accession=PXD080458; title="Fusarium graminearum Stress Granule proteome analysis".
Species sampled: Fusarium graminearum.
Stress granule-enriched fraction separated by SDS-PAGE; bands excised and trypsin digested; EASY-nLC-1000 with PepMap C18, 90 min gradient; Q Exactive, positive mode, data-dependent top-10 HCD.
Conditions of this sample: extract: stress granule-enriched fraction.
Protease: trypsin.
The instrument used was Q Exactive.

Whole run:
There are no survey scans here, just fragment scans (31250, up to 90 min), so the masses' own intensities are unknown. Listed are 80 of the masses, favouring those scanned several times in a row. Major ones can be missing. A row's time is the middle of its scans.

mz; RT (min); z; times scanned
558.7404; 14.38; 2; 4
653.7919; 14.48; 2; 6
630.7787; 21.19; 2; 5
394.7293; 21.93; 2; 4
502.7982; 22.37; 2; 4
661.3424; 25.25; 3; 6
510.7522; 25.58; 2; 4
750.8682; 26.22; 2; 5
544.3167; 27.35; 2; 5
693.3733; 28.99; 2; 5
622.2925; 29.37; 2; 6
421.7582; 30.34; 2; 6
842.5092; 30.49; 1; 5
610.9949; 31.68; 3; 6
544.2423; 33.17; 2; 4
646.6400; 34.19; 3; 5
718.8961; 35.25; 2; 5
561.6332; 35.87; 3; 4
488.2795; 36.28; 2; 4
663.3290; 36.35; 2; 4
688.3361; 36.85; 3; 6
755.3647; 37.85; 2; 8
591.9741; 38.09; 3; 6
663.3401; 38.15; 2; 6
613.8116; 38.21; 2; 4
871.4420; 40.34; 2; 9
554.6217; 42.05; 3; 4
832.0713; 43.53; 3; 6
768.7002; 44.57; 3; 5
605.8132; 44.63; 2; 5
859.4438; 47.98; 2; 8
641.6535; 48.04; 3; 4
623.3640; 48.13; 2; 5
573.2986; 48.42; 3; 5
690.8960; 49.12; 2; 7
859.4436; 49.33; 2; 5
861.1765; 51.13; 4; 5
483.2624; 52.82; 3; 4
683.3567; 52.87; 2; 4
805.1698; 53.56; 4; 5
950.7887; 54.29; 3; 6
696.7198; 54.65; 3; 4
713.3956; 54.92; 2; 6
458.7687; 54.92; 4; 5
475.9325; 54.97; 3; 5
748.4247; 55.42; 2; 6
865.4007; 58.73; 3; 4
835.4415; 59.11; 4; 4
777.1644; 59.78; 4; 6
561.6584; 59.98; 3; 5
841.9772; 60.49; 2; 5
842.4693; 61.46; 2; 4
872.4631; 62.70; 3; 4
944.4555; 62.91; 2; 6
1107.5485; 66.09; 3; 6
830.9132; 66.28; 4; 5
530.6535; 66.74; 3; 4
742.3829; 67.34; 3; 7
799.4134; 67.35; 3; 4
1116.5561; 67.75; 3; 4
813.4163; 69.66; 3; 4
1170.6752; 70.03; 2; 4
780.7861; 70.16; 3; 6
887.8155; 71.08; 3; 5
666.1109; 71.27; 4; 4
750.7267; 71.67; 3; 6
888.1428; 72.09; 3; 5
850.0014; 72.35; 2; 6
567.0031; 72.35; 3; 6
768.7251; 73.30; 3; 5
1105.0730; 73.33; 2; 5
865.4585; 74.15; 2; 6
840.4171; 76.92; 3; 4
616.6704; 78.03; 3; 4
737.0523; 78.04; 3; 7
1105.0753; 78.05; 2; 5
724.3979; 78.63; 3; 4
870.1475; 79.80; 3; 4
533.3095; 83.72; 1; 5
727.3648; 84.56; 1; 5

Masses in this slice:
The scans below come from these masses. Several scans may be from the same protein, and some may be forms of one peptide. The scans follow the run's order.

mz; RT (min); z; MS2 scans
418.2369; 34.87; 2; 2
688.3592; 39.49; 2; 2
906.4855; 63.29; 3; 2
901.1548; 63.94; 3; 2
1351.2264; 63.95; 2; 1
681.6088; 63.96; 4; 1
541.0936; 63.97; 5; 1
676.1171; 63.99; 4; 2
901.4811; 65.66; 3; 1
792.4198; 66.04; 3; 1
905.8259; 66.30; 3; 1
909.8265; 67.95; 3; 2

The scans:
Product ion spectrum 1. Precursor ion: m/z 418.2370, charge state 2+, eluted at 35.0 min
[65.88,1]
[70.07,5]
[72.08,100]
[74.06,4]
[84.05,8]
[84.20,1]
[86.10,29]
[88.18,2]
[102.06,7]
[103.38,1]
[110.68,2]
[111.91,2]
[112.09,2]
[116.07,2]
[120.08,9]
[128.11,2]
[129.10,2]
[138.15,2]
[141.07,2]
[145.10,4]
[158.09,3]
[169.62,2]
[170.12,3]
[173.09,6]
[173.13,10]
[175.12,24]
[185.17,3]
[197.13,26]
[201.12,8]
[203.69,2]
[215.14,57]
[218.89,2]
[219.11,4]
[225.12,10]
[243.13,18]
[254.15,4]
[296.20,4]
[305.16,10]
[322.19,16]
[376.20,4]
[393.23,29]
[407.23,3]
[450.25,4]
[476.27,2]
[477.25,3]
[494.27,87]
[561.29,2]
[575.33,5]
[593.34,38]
Interpreted peaks: 175.12 [y1], 322.19 [y2], 393.23 [y3], 494.27 [y4], 593.34 [y5], 243.13 [b2], 158.09 [y1-NH3], 305.16 [y2-NH3], 376.20 [y3-NH3], 476.27 [y4-H2O], 477.25 [y4-NH3], 575.33 [y5-H2O], 225.12 [b2-H2O], 102.06 [a1], 215.14 [a2], 145.10 [TA-CO internal], 173.09 [TA internal], 173.13 [VT-CO internal], 201.12 [VT internal], 219.11 [AF internal], 72.08 [immonium V], 74.06 [immonium T], 84.05 [immonium E-H2O], 86.10 [immonium L/I], 112.09 [immonium R-NH3], 120.08 [immonium F]
First choice: ELVTAFR (near certain, 99%)
Source protein: Large ribosomal subunit protein uL4 C-terminal domain-containing protein (MDCFG202_LOCUS206396, A0A9N8NJJ1, Gibberella zeae)

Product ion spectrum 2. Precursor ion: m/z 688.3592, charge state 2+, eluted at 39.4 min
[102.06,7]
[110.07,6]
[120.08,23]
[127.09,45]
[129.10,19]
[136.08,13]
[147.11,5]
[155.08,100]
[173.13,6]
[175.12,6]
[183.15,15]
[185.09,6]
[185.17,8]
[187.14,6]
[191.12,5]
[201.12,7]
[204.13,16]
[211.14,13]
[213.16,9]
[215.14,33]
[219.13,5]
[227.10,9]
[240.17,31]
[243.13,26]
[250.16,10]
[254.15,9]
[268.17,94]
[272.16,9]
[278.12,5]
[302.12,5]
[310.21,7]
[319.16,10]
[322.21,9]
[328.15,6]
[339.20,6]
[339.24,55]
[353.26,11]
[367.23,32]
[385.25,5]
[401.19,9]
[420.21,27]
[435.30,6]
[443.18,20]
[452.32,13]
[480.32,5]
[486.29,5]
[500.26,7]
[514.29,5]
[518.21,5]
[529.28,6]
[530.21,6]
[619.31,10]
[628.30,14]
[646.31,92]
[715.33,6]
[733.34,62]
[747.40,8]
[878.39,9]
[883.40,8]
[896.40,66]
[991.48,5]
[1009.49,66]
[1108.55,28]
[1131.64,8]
Interpreted peaks: 147.11 [y1], 204.13 [y2], 319.16 [y3], 420.21 [y4], 646.31 [y6], 733.34 [y7], 896.40 [y8], 1009.49 [y9], 1108.55 [y10], 155.08 [b2], 268.17 [b3], 367.23 [b4], 480.32 [b5], 129.10 [y1-H2O], 628.30 [y6-H2O], 715.33 [y7-H2O], 878.39 [y8-H2O], 991.48 [y9-H2O], 250.16 [b3-H2O], 127.09 [a2], 240.17 [a3], 339.24 [a4], 452.32 [a5], 183.15 [PL-CO internal], 185.09 [SP internal], 185.17 [LV-CO internal], 211.14 [PL internal], 213.16 [LV internal], 227.10 [PE internal], 310.21 [PLV internal], 328.15 [PET internal], 443.18 [PETD internal], 102.06 [immonium E], 136.08 [immonium Y]
First choice: GPLVIYSPETDGK (near certain, 99%)
Source protein: Large ribosomal subunit protein uL4 C-terminal domain-containing protein (MDCFG202_LOCUS206396, A0A9N8NJJ1, Gibberella zeae)

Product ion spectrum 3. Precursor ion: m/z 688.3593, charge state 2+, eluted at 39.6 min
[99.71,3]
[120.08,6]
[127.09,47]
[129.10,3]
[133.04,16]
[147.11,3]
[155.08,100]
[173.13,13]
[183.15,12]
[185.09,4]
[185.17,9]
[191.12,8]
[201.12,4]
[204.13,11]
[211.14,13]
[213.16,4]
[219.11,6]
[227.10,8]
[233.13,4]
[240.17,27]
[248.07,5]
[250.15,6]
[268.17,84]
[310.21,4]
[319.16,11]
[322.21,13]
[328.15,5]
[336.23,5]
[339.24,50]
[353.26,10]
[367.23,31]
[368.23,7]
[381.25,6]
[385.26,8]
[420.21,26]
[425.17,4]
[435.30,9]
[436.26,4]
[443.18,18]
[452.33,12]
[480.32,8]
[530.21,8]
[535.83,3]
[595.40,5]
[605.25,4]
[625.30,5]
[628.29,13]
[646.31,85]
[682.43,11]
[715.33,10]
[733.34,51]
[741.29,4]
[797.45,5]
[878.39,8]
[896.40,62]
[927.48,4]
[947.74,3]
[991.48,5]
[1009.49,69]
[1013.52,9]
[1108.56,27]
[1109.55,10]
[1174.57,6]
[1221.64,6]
The same precursor as scan 2 and at about the same time. Shared peaks include that scan's y2, y3, y4, y6, y7, y8, y9 and y10.
Interpreted peaks: 147.11 [y1], 204.13 [y2], 319.16 [y3], 420.21 [y4], 646.31 [y6], 733.34 [y7], 896.40 [y8], 1009.49 [y9], 1108.56 [y10], 1221.64 [y11], 155.08 [b2], 268.17 [b3], 367.23 [b4], 480.32 [b5], 129.10 [y1-H2O], 628.29 [y6-H2O], 715.33 [y7-H2O], 878.39 [y8-H2O], 991.48 [y9-H2O], 250.15 [b3-H2O], 127.09 [a2], 240.17 [a3], 339.24 [a4], 452.33 [a5], 183.15 [PL-CO internal], 185.09 [SP internal], 185.17 [LV-CO internal], 211.14 [PL internal], 213.16 [LV internal], 227.10 [PE internal], 310.21 [PLV internal], 328.15 [PET internal], 443.18 [PETD internal]
First choice: GPLVIYSPETDGK (near certain, 99%)
Source protein: Large ribosomal subunit protein uL4 C-terminal domain-containing protein (MDCFG202_LOCUS206396, A0A9N8NJJ1, Gibberella zeae)

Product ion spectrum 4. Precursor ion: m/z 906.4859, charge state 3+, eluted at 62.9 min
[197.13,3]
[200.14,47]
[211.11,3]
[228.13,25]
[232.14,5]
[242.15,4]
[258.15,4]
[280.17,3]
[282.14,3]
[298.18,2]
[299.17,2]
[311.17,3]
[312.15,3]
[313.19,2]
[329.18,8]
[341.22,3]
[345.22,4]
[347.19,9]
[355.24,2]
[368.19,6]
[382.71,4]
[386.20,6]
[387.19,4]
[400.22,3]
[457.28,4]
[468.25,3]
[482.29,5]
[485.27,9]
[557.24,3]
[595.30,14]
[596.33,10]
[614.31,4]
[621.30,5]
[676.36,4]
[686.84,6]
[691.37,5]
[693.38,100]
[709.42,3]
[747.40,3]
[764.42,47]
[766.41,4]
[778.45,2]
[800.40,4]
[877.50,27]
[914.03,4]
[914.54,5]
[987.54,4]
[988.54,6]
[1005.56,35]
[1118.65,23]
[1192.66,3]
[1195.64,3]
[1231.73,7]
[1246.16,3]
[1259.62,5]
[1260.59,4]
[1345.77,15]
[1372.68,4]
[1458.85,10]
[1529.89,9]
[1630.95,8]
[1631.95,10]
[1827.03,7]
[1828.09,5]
Interpreted peaks: none made
First choice: unassigned

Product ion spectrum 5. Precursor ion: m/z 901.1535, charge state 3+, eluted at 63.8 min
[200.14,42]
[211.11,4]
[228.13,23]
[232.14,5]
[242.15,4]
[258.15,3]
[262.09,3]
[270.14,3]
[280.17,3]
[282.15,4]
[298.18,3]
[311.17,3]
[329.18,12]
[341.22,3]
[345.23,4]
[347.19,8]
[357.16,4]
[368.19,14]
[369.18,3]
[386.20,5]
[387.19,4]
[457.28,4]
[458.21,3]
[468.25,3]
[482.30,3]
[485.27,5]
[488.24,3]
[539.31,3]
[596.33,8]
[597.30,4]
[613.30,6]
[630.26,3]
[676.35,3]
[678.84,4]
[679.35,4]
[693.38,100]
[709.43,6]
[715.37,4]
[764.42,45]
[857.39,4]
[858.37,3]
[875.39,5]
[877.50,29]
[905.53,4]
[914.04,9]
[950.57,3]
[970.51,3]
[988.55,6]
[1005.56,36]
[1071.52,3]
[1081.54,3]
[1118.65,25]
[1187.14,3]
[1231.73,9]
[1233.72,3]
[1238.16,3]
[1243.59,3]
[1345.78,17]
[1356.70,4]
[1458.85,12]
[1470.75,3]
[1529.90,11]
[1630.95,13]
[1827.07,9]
Interpreted peaks: 232.14 [y2], 345.23 [y3], 539.31 [y5], 596.33 [y6], 693.38 [y7], 347.19 [y7²⁺], 764.42 [y8], 877.50 [y9], 1005.56 [y10], 1118.65 [y11], 1231.73 [y12], 1345.78 [y13], 1458.85 [y14], 1529.90 [y15], 1630.95 [y16], 1827.07 [y18], 914.04 [y18²⁺], 1187.14 [y23²⁺], 228.13 [b2], 329.18 [b3], 386.20 [b4], 485.27 [b5], 715.37 [b7], 875.39 [b8], 1071.52 [b10], 1356.70 [b13], 676.35 [y7-NH3], 905.53 [y18-NH3²⁺], 211.11 [b2-NH3], 311.17 [b3-H2O], 368.19 [b4-H2O], 369.18 [b4-NH3], 468.25 [b5-NH3], 597.30 [b6-NH3], 857.39 [b8-H2O], 858.37 [b8-NH3], 200.14 [a2], 457.28 [a5], 242.15 [LQ internal], 258.15 [TGV internal], 262.09 [TC[Carbamidomethyl] internal], 280.17 [PVT-H2O internal], 298.18 [PVT internal], 341.22 [LNL internal], 357.16 [C[Carbamidomethyl]PV internal], 387.19 [TGVE internal], 458.21 [TC[Carbamidomethyl]PV internal], 482.30 [PVTAL internal]
First choice: NITGVETC[Carbamidomethyl]PVTALNLLQLAPGGHLGR (near certain, 99%)
Source protein: Large ribosomal subunit protein uL4 C-terminal domain-containing protein (MDCFG202_LOCUS206396, A0A9N8NJJ1, Gibberella zeae)

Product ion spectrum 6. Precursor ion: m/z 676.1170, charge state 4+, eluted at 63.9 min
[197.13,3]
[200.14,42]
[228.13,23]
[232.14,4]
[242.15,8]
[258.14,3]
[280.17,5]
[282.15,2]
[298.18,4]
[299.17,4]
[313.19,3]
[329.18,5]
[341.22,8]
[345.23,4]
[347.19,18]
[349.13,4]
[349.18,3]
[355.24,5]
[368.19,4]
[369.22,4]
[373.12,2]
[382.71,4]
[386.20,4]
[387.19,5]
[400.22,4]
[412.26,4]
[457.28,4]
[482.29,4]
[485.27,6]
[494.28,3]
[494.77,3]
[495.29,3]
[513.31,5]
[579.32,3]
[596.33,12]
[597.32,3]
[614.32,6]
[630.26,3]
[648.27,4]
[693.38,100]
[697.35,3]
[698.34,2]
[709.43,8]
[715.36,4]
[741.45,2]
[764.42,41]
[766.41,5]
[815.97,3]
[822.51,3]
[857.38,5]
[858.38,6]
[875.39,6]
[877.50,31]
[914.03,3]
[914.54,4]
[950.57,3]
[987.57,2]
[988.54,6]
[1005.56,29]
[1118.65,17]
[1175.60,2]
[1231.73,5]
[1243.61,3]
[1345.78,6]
Same neutral mass as scan 5, in a different charge state and at about the same time. The peaks in common include that scan's y7²⁺, y8, y9, y10, y11, y12, y13 and y18²⁺.
Interpreted peaks: 232.14 [y2], 345.23 [y3], 596.33 [y6], 693.38 [y7], 347.19 [y7²⁺], 764.42 [y8], 382.71 [y8²⁺], 877.50 [y9], 1005.56 [y10], 1118.65 [y11], 1231.73 [y12], 1345.78 [y13], 815.97 [y16²⁺], 914.03 [y18²⁺], 228.13 [b2], 329.18 [b3], 386.20 [b4], 485.27 [b5], 614.32 [b6], 715.36 [b7], 875.39 [b8], 1243.61 [b12], 988.54 [y10-NH3], 494.77 [y10-NH3²⁺], 368.19 [b4-H2O], 697.35 [b7-H2O], 698.34 [b7-NH3], 857.38 [b8-H2O], 858.38 [b8-NH3], 200.14 [a2], 457.28 [a5], 197.13 [PV internal], 242.15 [LQ internal], 258.14 [TGV internal], 280.17 [PVT-H2O internal], 298.18 [PVT internal], 299.17 [ALN internal], 313.19 [QLA internal], 341.22 [LNL internal], 355.24 [LLQ internal], 369.22 [PVTA internal], 387.19 [TGVE internal], 400.22 [TALN internal], 412.26 [ALNL internal], 914.54 [y18²⁺ 13C]
First choice: NITGVETC[Carbamidomethyl]PVTALNLLQLAPGGHLGR (near certain, 99%)
Source protein: Large ribosomal subunit protein uL4 C-terminal domain-containing protein (MDCFG202_LOCUS206396, A0A9N8NJJ1, Gibberella zeae)

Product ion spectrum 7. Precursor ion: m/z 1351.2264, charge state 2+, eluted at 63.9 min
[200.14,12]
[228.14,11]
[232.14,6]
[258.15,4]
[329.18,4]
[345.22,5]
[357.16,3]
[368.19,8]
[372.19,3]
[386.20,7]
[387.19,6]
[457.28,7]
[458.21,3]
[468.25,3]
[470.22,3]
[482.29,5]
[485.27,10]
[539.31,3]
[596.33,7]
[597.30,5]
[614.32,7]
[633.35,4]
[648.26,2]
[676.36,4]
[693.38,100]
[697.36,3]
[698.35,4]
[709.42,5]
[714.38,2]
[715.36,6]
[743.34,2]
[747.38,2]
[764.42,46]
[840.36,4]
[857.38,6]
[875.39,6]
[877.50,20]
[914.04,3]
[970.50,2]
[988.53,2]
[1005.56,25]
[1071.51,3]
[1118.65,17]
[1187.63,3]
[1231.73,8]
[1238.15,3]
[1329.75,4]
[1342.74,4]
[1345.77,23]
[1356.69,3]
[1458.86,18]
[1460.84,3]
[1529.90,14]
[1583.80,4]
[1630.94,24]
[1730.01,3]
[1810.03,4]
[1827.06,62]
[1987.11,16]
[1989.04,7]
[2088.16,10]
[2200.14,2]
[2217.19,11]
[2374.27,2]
The same neutral mass as scan 5, at another charge and at about the same time. Recurring here: scan 5's y11, y12, y13, y14, y15, y16, y18 and y18²⁺.
Interpreted peaks: 232.14 [y2], 345.22 [y3], 482.29 [y4], 539.31 [y5], 596.33 [y6], 693.38 [y7], 764.42 [y8], 877.50 [y9], 1005.56 [y10], 1118.65 [y11], 1231.73 [y12], 1345.77 [y13], 1458.86 [y14], 1529.90 [y15], 1630.94 [y16], 1730.01 [y17], 1827.06 [y18], 914.04 [y18²⁺], 1987.11 [y19], 2088.16 [y20], 2217.19 [y21], 228.14 [b2], 329.18 [b3], 386.20 [b4], 485.27 [b5], 614.32 [b6], 715.36 [b7], 875.39 [b8], 1071.51 [b10], 1356.69 [b13], 1583.80 [b15], 676.36 [y7-NH3], 747.38 [y8-NH3], 988.53 [y10-NH3], 1810.03 [y18-NH3], 2200.14 [y21-NH3], 368.19 [b4-H2O], 468.25 [b5-NH3], 597.30 [b6-NH3], 697.36 [b7-H2O], 698.35 [b7-NH3], 857.38 [b8-H2O], 200.14 [a2], 457.28 [a5], 258.15 [TGV internal], 357.16 [C[Carbamidomethyl]PV internal], 387.19 [TGVE internal]
First choice: NITGVETC[Carbamidomethyl]PVTALNLLQLAPGGHLGR (near certain, 99%)
Source protein: Large ribosomal subunit protein uL4 C-terminal domain-containing protein (MDCFG202_LOCUS206396, A0A9N8NJJ1, Gibberella zeae)

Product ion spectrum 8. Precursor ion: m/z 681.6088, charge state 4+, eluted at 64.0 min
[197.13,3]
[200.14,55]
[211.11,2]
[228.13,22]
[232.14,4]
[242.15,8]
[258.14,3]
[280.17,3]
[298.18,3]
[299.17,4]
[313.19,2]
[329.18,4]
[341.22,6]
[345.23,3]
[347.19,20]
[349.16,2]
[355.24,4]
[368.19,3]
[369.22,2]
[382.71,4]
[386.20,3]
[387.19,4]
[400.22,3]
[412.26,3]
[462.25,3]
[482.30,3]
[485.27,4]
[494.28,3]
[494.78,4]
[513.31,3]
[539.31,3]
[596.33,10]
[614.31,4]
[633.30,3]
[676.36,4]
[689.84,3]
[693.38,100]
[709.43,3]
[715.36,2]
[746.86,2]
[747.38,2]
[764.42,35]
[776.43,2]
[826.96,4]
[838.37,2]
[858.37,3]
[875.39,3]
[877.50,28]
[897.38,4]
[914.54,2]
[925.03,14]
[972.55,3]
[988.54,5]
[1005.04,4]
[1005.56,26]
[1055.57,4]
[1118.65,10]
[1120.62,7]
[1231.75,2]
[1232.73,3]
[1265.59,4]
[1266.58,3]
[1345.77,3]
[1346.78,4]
Interpreted peaks: none made
First choice: unknown

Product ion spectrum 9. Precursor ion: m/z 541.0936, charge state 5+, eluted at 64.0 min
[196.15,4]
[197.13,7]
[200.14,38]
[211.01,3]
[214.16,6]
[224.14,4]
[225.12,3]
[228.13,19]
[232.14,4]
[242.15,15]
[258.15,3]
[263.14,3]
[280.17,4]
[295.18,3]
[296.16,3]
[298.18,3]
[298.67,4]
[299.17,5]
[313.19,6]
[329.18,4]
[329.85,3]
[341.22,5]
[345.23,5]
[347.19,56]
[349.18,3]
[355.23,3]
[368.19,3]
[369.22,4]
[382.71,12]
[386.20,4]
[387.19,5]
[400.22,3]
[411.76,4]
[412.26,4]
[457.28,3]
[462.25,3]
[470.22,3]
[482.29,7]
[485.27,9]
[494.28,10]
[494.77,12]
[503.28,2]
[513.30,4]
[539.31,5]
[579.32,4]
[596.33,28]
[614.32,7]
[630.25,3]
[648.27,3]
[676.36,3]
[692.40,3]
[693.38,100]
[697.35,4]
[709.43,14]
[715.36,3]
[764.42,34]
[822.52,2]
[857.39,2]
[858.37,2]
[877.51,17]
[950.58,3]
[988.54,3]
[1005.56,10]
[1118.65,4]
Same neutral mass as scan 7, at another charge and at about the same time. The peaks in common include that scan's y3, y5, y6, y7, y8, y9, y10 and y11.
Interpreted peaks: 232.14 [y2], 345.23 [y3], 539.31 [y5], 596.33 [y6], 298.67 [y6²⁺], 693.38 [y7], 347.19 [y7²⁺], 764.42 [y8], 382.71 [y8²⁺], 877.51 [y9], 1005.56 [y10], 503.28 [y10²⁺], 1118.65 [y11], 228.13 [b2], 329.18 [b3], 386.20 [b4], 485.27 [b5], 614.32 [b6], 715.36 [b7], 676.36 [y7-NH3], 988.54 [y10-NH3], 494.77 [y10-NH3²⁺], 368.19 [b4-H2O], 697.35 [b7-H2O], 857.39 [b8-H2O], 858.37 [b8-NH3], 200.14 [a2], 457.28 [a5], 197.13 [PV internal], 214.16 [LQ-CO internal], 242.15 [LQ internal], 258.15 [TGV internal], 280.17 [PVT-H2O internal], 298.18 [PVT internal], 299.17 [ALN internal], 313.19 [QLA internal], 341.22 [LNL internal], 387.19 [TGVE internal], 400.22 [TALN internal], 412.26 [ALNL internal], 462.25 [PGGHL internal]
First choice: NITGVETC[Carbamidomethyl]PVTALNLLQLAPGGHLGR (near certain, 99%)
Source protein: Large ribosomal subunit protein uL4 C-terminal domain-containing protein (MDCFG202_LOCUS206396, A0A9N8NJJ1, Gibberella zeae)

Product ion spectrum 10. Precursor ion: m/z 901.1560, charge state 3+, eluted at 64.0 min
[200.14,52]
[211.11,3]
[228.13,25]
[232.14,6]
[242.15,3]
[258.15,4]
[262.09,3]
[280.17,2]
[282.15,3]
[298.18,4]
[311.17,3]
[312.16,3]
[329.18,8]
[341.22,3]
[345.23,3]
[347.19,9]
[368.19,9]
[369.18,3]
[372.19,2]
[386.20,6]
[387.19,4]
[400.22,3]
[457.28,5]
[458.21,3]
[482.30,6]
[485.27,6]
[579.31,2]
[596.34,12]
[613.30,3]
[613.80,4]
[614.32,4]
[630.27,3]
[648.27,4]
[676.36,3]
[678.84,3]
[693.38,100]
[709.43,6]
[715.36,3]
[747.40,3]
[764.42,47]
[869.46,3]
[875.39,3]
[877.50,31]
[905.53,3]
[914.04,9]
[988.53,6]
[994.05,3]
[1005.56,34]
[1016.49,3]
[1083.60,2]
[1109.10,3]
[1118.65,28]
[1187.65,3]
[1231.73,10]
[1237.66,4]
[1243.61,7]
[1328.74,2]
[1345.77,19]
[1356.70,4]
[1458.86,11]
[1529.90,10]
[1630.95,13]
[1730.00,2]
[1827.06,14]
The same neutral mass as scan 6, at another charge and at about the same time. Shared peaks include scan 6's y7²⁺, y8, y9, y10, y11, y12, y13 and y18²⁺.
Interpreted peaks: 232.14 [y2], 345.23 [y3], 596.34 [y6], 693.38 [y7], 347.19 [y7²⁺], 764.42 [y8], 877.50 [y9], 1005.56 [y10], 1118.65 [y11], 1231.73 [y12], 1345.77 [y13], 1458.86 [y14], 1529.90 [y15], 1630.95 [y16], 1730.00 [y17], 1827.06 [y18], 914.04 [y18²⁺], 994.05 [y19²⁺], 1109.10 [y21²⁺], 1237.66 [y24²⁺], 228.13 [b2], 329.18 [b3], 386.20 [b4], 485.27 [b5], 614.32 [b6], 715.36 [b7], 875.39 [b8], 1243.61 [b12], 1356.70 [b13], 579.31 [y6-NH3], 676.36 [y7-NH3], 988.53 [y10-NH3], 1328.74 [y13-NH3], 905.53 [y18-NH3²⁺], 211.11 [b2-NH3], 311.17 [b3-H2O], 312.16 [b3-NH3], 368.19 [b4-H2O], 369.18 [b4-NH3], 200.14 [a2], 457.28 [a5], 242.15 [LQ internal], 258.15 [TGV internal], 262.09 [TC[Carbamidomethyl] internal], 280.17 [PVT-H2O internal], 298.18 [PVT internal], 341.22 [LNL internal], 387.19 [TGVE internal], 400.22 [TALN internal], 458.21 [TC[Carbamidomethyl]PV internal], 482.30 [PVTAL internal]
First choice: NITGVETC[Carbamidomethyl]PVTALNLLQLAPGGHLGR (near certain, 99%)
Source protein: Large ribosomal subunit protein uL4 C-terminal domain-containing protein (MDCFG202_LOCUS206396, A0A9N8NJJ1, Gibberella zeae)

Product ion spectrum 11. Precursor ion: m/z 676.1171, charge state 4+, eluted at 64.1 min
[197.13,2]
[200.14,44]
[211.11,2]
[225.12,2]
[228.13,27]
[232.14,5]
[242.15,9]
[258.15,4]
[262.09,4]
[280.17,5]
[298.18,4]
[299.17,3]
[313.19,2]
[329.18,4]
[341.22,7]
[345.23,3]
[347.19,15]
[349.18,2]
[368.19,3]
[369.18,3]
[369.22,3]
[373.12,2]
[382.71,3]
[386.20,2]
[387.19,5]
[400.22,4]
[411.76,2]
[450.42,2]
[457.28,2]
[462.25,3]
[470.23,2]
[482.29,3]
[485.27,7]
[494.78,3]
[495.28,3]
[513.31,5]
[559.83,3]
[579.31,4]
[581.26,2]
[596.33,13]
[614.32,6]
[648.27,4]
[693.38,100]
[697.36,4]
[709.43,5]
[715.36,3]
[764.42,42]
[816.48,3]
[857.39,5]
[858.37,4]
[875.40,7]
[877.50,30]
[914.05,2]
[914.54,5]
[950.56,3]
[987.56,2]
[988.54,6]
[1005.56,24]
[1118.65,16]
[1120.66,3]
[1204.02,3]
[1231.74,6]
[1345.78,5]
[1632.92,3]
Same precursor as scan 6 and at about the same time. Shared peaks include scan 6's y8, y8²⁺, y9, y10, y11, y12, y13 and y18²⁺.
Interpreted peaks: 232.14 [y2], 345.23 [y3], 482.29 [y4], 596.33 [y6], 693.38 [y7], 347.19 [y7²⁺], 764.42 [y8], 382.71 [y8²⁺], 877.50 [y9], 1005.56 [y10], 1118.65 [y11], 559.83 [y11²⁺], 1231.74 [y12], 1345.78 [y13], 914.05 [y18²⁺], 228.13 [b2], 329.18 [b3], 386.20 [b4], 485.27 [b5], 614.32 [b6], 715.36 [b7], 875.40 [b8], 988.54 [y10-NH3], 494.78 [y10-NH3²⁺], 211.11 [b2-NH3], 368.19 [b4-H2O], 369.18 [b4-NH3], 697.36 [b7-H2O], 857.39 [b8-H2O], 858.37 [b8-NH3], 200.14 [a2], 457.28 [a5], 197.13 [PV internal], 242.15 [LQ internal], 258.15 [TGV internal], 262.09 [TC[Carbamidomethyl] internal], 280.17 [PVT-H2O internal], 298.18 [PVT internal], 299.17 [ALN internal], 313.19 [QLA internal], 341.22 [LNL internal], 369.22 [PVTA internal], 387.19 [TGVE internal], 400.22 [TALN internal], 462.25 [PGGHL internal], 495.28 [y10-NH3²⁺ 13C]
First choice: NITGVETC[Carbamidomethyl]PVTALNLLQLAPGGHLGR (near certain, 99%)
Source protein: Large ribosomal subunit protein uL4 C-terminal domain-containing protein (MDCFG202_LOCUS206396, A0A9N8NJJ1, Gibberella zeae)

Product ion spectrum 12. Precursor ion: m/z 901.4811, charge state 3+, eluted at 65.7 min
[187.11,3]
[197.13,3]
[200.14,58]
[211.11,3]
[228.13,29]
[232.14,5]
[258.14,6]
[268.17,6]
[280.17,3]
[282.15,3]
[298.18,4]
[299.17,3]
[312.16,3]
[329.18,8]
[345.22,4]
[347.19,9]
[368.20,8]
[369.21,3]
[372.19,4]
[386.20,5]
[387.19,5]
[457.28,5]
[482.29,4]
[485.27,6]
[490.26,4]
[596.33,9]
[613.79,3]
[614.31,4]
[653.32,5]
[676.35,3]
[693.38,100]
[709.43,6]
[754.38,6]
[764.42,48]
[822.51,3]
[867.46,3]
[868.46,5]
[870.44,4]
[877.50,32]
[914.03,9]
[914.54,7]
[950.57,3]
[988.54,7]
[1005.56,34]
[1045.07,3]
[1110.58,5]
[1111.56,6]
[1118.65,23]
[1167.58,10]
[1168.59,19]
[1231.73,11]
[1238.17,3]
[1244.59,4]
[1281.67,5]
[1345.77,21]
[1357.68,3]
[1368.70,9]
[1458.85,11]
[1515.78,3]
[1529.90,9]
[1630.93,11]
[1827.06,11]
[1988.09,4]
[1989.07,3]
Interpreted peaks: none made
First choice: unassigned

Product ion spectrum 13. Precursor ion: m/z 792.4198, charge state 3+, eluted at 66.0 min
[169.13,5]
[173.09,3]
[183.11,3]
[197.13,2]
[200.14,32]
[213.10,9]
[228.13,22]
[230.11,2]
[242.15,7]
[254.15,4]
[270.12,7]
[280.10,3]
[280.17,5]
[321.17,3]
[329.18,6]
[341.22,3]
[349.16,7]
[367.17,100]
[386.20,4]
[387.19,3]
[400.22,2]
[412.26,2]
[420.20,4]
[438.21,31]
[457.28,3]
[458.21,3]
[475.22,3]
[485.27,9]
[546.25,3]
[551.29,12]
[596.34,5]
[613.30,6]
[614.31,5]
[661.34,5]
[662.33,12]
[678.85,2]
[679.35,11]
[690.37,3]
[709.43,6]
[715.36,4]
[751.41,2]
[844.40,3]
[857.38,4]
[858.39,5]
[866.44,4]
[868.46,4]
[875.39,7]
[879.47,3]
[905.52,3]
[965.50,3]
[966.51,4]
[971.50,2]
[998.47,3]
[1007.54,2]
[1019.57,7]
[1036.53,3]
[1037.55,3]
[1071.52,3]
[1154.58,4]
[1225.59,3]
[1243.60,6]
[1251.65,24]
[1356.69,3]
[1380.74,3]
Relative to scan 9, this peptide measures about 326.19 Da lighter. Recurring here: scan 9's b2, b3, b4, b5, b6 and b7. Shifted by that mass: scan 9's y10 to 679.35 (y7 here).
Interpreted peaks: 213.10 [y2], 270.12 [y3], 367.17 [y4], 438.21 [y5], 551.29 [y6], 679.35 [y7], 905.52 [y9], 1019.57 [y10], 228.13 [b2], 329.18 [b3], 386.20 [b4], 485.27 [b5], 614.31 [b6], 715.36 [b7], 875.39 [b8], 1071.52 [b10], 1243.60 [b12], 1356.69 [b13], 349.16 [y4-H2O], 662.33 [y7-NH3], 857.38 [b8-H2O], 1225.59 [b12-H2O], 200.14 [a2], 457.28 [a5], 169.13 [PV-CO internal], 173.09 [TA internal], 197.13 [PV internal], 242.15 [LQ internal], 341.22 [LNL internal], 387.19 [TGVE internal], 400.22 [TALN internal], 412.26 [ALNL internal], 458.21 [TC[Carbamidomethyl]PV internal], 596.34 [PVTALN internal]
First choice: NITGVETC[Carbamidomethyl]PVTALNLLQLAPGGH (near certain, 99%)
Source protein: Large ribosomal subunit protein uL4 C-terminal domain-containing protein (MDCFG202_LOCUS206396, A0A9N8NJJ1, Gibberella zeae)

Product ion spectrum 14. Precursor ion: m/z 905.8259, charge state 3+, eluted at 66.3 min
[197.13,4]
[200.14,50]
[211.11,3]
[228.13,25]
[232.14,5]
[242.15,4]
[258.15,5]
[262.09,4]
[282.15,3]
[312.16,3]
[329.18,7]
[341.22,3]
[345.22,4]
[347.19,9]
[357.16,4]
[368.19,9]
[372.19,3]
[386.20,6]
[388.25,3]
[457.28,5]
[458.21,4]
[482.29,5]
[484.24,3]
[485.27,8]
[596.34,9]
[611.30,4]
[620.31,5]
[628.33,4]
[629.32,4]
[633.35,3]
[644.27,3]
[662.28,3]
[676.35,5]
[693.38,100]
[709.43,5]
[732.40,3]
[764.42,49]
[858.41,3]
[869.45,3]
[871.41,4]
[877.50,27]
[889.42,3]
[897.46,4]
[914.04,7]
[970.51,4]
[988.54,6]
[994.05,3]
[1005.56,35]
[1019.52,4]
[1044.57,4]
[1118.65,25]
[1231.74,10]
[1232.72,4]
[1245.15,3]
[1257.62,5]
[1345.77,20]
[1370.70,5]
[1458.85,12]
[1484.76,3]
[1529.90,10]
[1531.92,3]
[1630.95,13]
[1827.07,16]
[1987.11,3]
Against scan 10, this peptide measures about 14.01 Da heavier. Recurring here: scan 10's y12, y13, y14, y15, y16, y18, y18²⁺ and y19²⁺. Shifted by that mass: that scan's b6 to 628.33, b8 to 889.42, b12 to 1257.62, b13 to 1370.70.
Interpreted peaks: 232.14 [y2], 345.22 [y3], 482.29 [y4], 596.34 [y6], 693.38 [y7], 347.19 [y7²⁺], 764.42 [y8], 877.50 [y9], 1005.56 [y10], 1118.65 [y11], 1231.74 [y12], 1345.77 [y13], 1458.85 [y14], 1529.90 [y15], 1630.95 [y16], 1827.07 [y18], 914.04 [y18²⁺], 1987.11 [y19], 994.05 [y19²⁺], 1044.57 [y20²⁺], 228.13 [b2], 329.18 [b3], 386.20 [b4], 485.27 [b5], 628.33 [b6], 889.42 [b8], 1257.62 [b12], 1370.70 [b13], 1484.76 [b14], 676.35 [y7-NH3], 988.54 [y10-NH3], 211.11 [b2-NH3], 312.16 [b3-NH3], 368.19 [b4-H2O], 611.30 [b6-NH3], 871.41 [b8-H2O], 200.14 [a2], 457.28 [a5], 197.13 [PV internal], 242.15 [LQ internal], 258.15 [TGV internal], 262.09 [TC[Carbamidomethyl] internal], 341.22 [LNL internal], 357.16 [C[Carbamidomethyl]PV internal], 458.21 [TC[Carbamidomethyl]PV internal]
First choice: NITGVE[Methyl]TC[Carbamidomethyl]PVTALNLLQLAPGGHLGR (very likely, 90%)
Source protein: Large ribosomal subunit protein uL4 C-terminal domain-containing protein (MDCFG202_LOCUS206396, A0A9N8NJJ1, Gibberella zeae)

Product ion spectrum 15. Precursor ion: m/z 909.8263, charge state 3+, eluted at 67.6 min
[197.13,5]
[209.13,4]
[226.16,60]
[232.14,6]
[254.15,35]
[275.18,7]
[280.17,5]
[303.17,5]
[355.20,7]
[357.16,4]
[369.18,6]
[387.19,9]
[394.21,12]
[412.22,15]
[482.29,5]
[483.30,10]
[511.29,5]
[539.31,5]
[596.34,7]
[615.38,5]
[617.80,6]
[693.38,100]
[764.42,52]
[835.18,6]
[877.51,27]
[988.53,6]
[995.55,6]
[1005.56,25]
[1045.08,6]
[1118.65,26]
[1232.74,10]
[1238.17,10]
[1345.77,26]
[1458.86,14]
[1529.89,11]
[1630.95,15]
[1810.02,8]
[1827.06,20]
Relative to scan 10, this peptide measures about 26.01 Da heavier. Shared peaks include that scan's y9, y10, y11, y13, y14, y15, y16 and y18. Moved by the same mass: scan 10's b2 to 254.15, b3 to 355.20, b4 to 412.22, b5 to 511.29.
Interpreted peaks: 232.14 [y2], 539.31 [y5], 693.38 [y7], 764.42 [y8], 877.51 [y9], 1005.56 [y10], 1118.65 [y11], 1345.77 [y13], 1458.86 [y14], 1529.89 [y15], 1630.95 [y16], 1827.06 [y18], 254.15 [b2], 355.20 [b3], 412.22 [b4], 511.29 [b5], 988.53 [y10-NH3], 1810.02 [y18-NH3], 394.21 [b4-H2O], 226.16 [a2], 483.30 [a5], 197.13 [PV internal], 357.16 [C[Carbamidomethyl]PV internal], 387.19 [TGVE internal], 596.34 [PVTALN internal]
First choice: [Delta:H(2)C(2)]-NITGVETC[Carbamidomethyl]PVTALNLLQLAPGGHLGR (very likely, 90%)
Source protein: Large ribosomal subunit protein uL4 C-terminal domain-containing protein (MDCFG202_LOCUS206396, A0A9N8NJJ1, Gibberella zeae)

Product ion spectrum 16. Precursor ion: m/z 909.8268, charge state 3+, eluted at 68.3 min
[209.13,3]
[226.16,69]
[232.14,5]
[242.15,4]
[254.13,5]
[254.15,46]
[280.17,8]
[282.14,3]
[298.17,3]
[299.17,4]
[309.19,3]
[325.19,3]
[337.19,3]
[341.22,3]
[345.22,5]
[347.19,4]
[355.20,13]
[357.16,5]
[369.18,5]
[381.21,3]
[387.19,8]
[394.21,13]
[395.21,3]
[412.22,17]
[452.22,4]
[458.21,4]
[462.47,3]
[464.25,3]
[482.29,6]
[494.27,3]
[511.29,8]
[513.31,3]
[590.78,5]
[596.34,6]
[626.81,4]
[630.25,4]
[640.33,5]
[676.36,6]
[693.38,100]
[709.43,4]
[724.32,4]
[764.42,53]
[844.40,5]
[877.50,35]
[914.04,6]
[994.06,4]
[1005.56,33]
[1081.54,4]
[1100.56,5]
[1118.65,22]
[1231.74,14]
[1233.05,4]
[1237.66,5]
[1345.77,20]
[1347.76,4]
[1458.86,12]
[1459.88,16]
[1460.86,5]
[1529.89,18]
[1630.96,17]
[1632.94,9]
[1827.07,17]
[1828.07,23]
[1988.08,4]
The same precursor as scan 15. The peaks in common include scan 15's y9, y10, y11, y13, y14, y15, y16 and y18.
Interpreted peaks: 232.14 [y2], 345.22 [y3], 482.29 [y4], 693.38 [y7], 347.19 [y7²⁺], 764.42 [y8], 877.50 [y9], 1005.56 [y10], 1118.65 [y11], 1231.74 [y12], 1345.77 [y13], 1458.86 [y14], 1529.89 [y15], 1630.96 [y16], 1827.07 [y18], 914.04 [y18²⁺], 994.06 [y19²⁺], 1237.66 [y24²⁺], 254.15 [b2], 355.20 [b3], 412.22 [b4], 511.29 [b5], 640.33 [b6], 676.36 [y7-NH3], 1100.56 [y21-NH3²⁺], 337.19 [b3-H2O], 394.21 [b4-H2O], 226.16 [a2], 242.15 [LQ internal], 280.17 [PVT-H2O internal], 298.17 [PVT internal], 299.17 [ALN internal], 341.22 [LNL internal], 357.16 [C[Carbamidomethyl]PV internal], 387.19 [TGVE internal], 458.21 [TC[Carbamidomethyl]PV internal], 596.34 [PVTALN internal], 1828.07 [y18 13C]
First choice: [Delta:H(2)C(2)]-NITGVETC[Carbamidomethyl]PVTALNLLQLAPGGHLGR (very likely, 90%)
Source protein: Large ribosomal subunit protein uL4 C-terminal domain-containing protein (MDCFG202_LOCUS206396, A0A9N8NJJ1, Gibberella zeae)

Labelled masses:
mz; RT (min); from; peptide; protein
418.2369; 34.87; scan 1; ELVTAFR; Large ribosomal subunit protein uL4 C-terminal domain-containing protein (A0A9N8NJJ1)
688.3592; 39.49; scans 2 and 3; GPLVIYSPETDGK; Large ribosomal subunit protein uL4 C-terminal domain-containing protein (A0A9N8NJJ1)
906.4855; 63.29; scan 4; unlabelled; -
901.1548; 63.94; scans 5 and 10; NITGVETC[Carbamidomethyl]PVTALNLLQLAPGGHLGR; Large ribosomal subunit protein uL4 C-terminal domain-containing protein (A0A9N8NJJ1)
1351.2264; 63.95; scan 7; NITGVETC[Carbamidomethyl]PVTALNLLQLAPGGHLGR; Large ribosomal subunit protein uL4 C-terminal domain-containing protein (A0A9N8NJJ1)
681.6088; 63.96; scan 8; unlabelled; -
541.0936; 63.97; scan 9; NITGVETC[Carbamidomethyl]PVTALNLLQLAPGGHLGR; Large ribosomal subunit protein uL4 C-terminal domain-containing protein (A0A9N8NJJ1)
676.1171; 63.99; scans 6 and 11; NITGVETC[Carbamidomethyl]PVTALNLLQLAPGGHLGR; Large ribosomal subunit protein uL4 C-terminal domain-containing protein (A0A9N8NJJ1)
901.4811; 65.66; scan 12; unlabelled; -
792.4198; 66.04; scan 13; NITGVETC[Carbamidomethyl]PVTALNLLQLAPGGH; Large ribosomal subunit protein uL4 C-terminal domain-containing protein (A0A9N8NJJ1)
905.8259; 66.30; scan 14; NITGVE[Methyl]TC[Carbamidomethyl]PVTALNLLQLAPGGHLGR; Large ribosomal subunit protein uL4 C-terminal domain-containing protein (A0A9N8NJJ1)
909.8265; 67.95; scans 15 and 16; [Delta:H(2)C(2)]-NITGVETC[Carbamidomethyl]PVTALNLLQLAPGGHLGR; Large ribosomal subunit protein uL4 C-terminal domain-containing protein (A0A9N8NJJ1)

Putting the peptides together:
- Scans 1, 2, 3, 5, 6, 7, 9, 10, 11, 13, 14, 15 and 16: 4 peptides of Large ribosomal subunit protein uL4 C-terminal domain-containing protein (MDCFG202_LOCUS206396, A0A9N8NJJ1, Gibberella zeae). These scans cover residues 1290-1335 of its 1434 residues.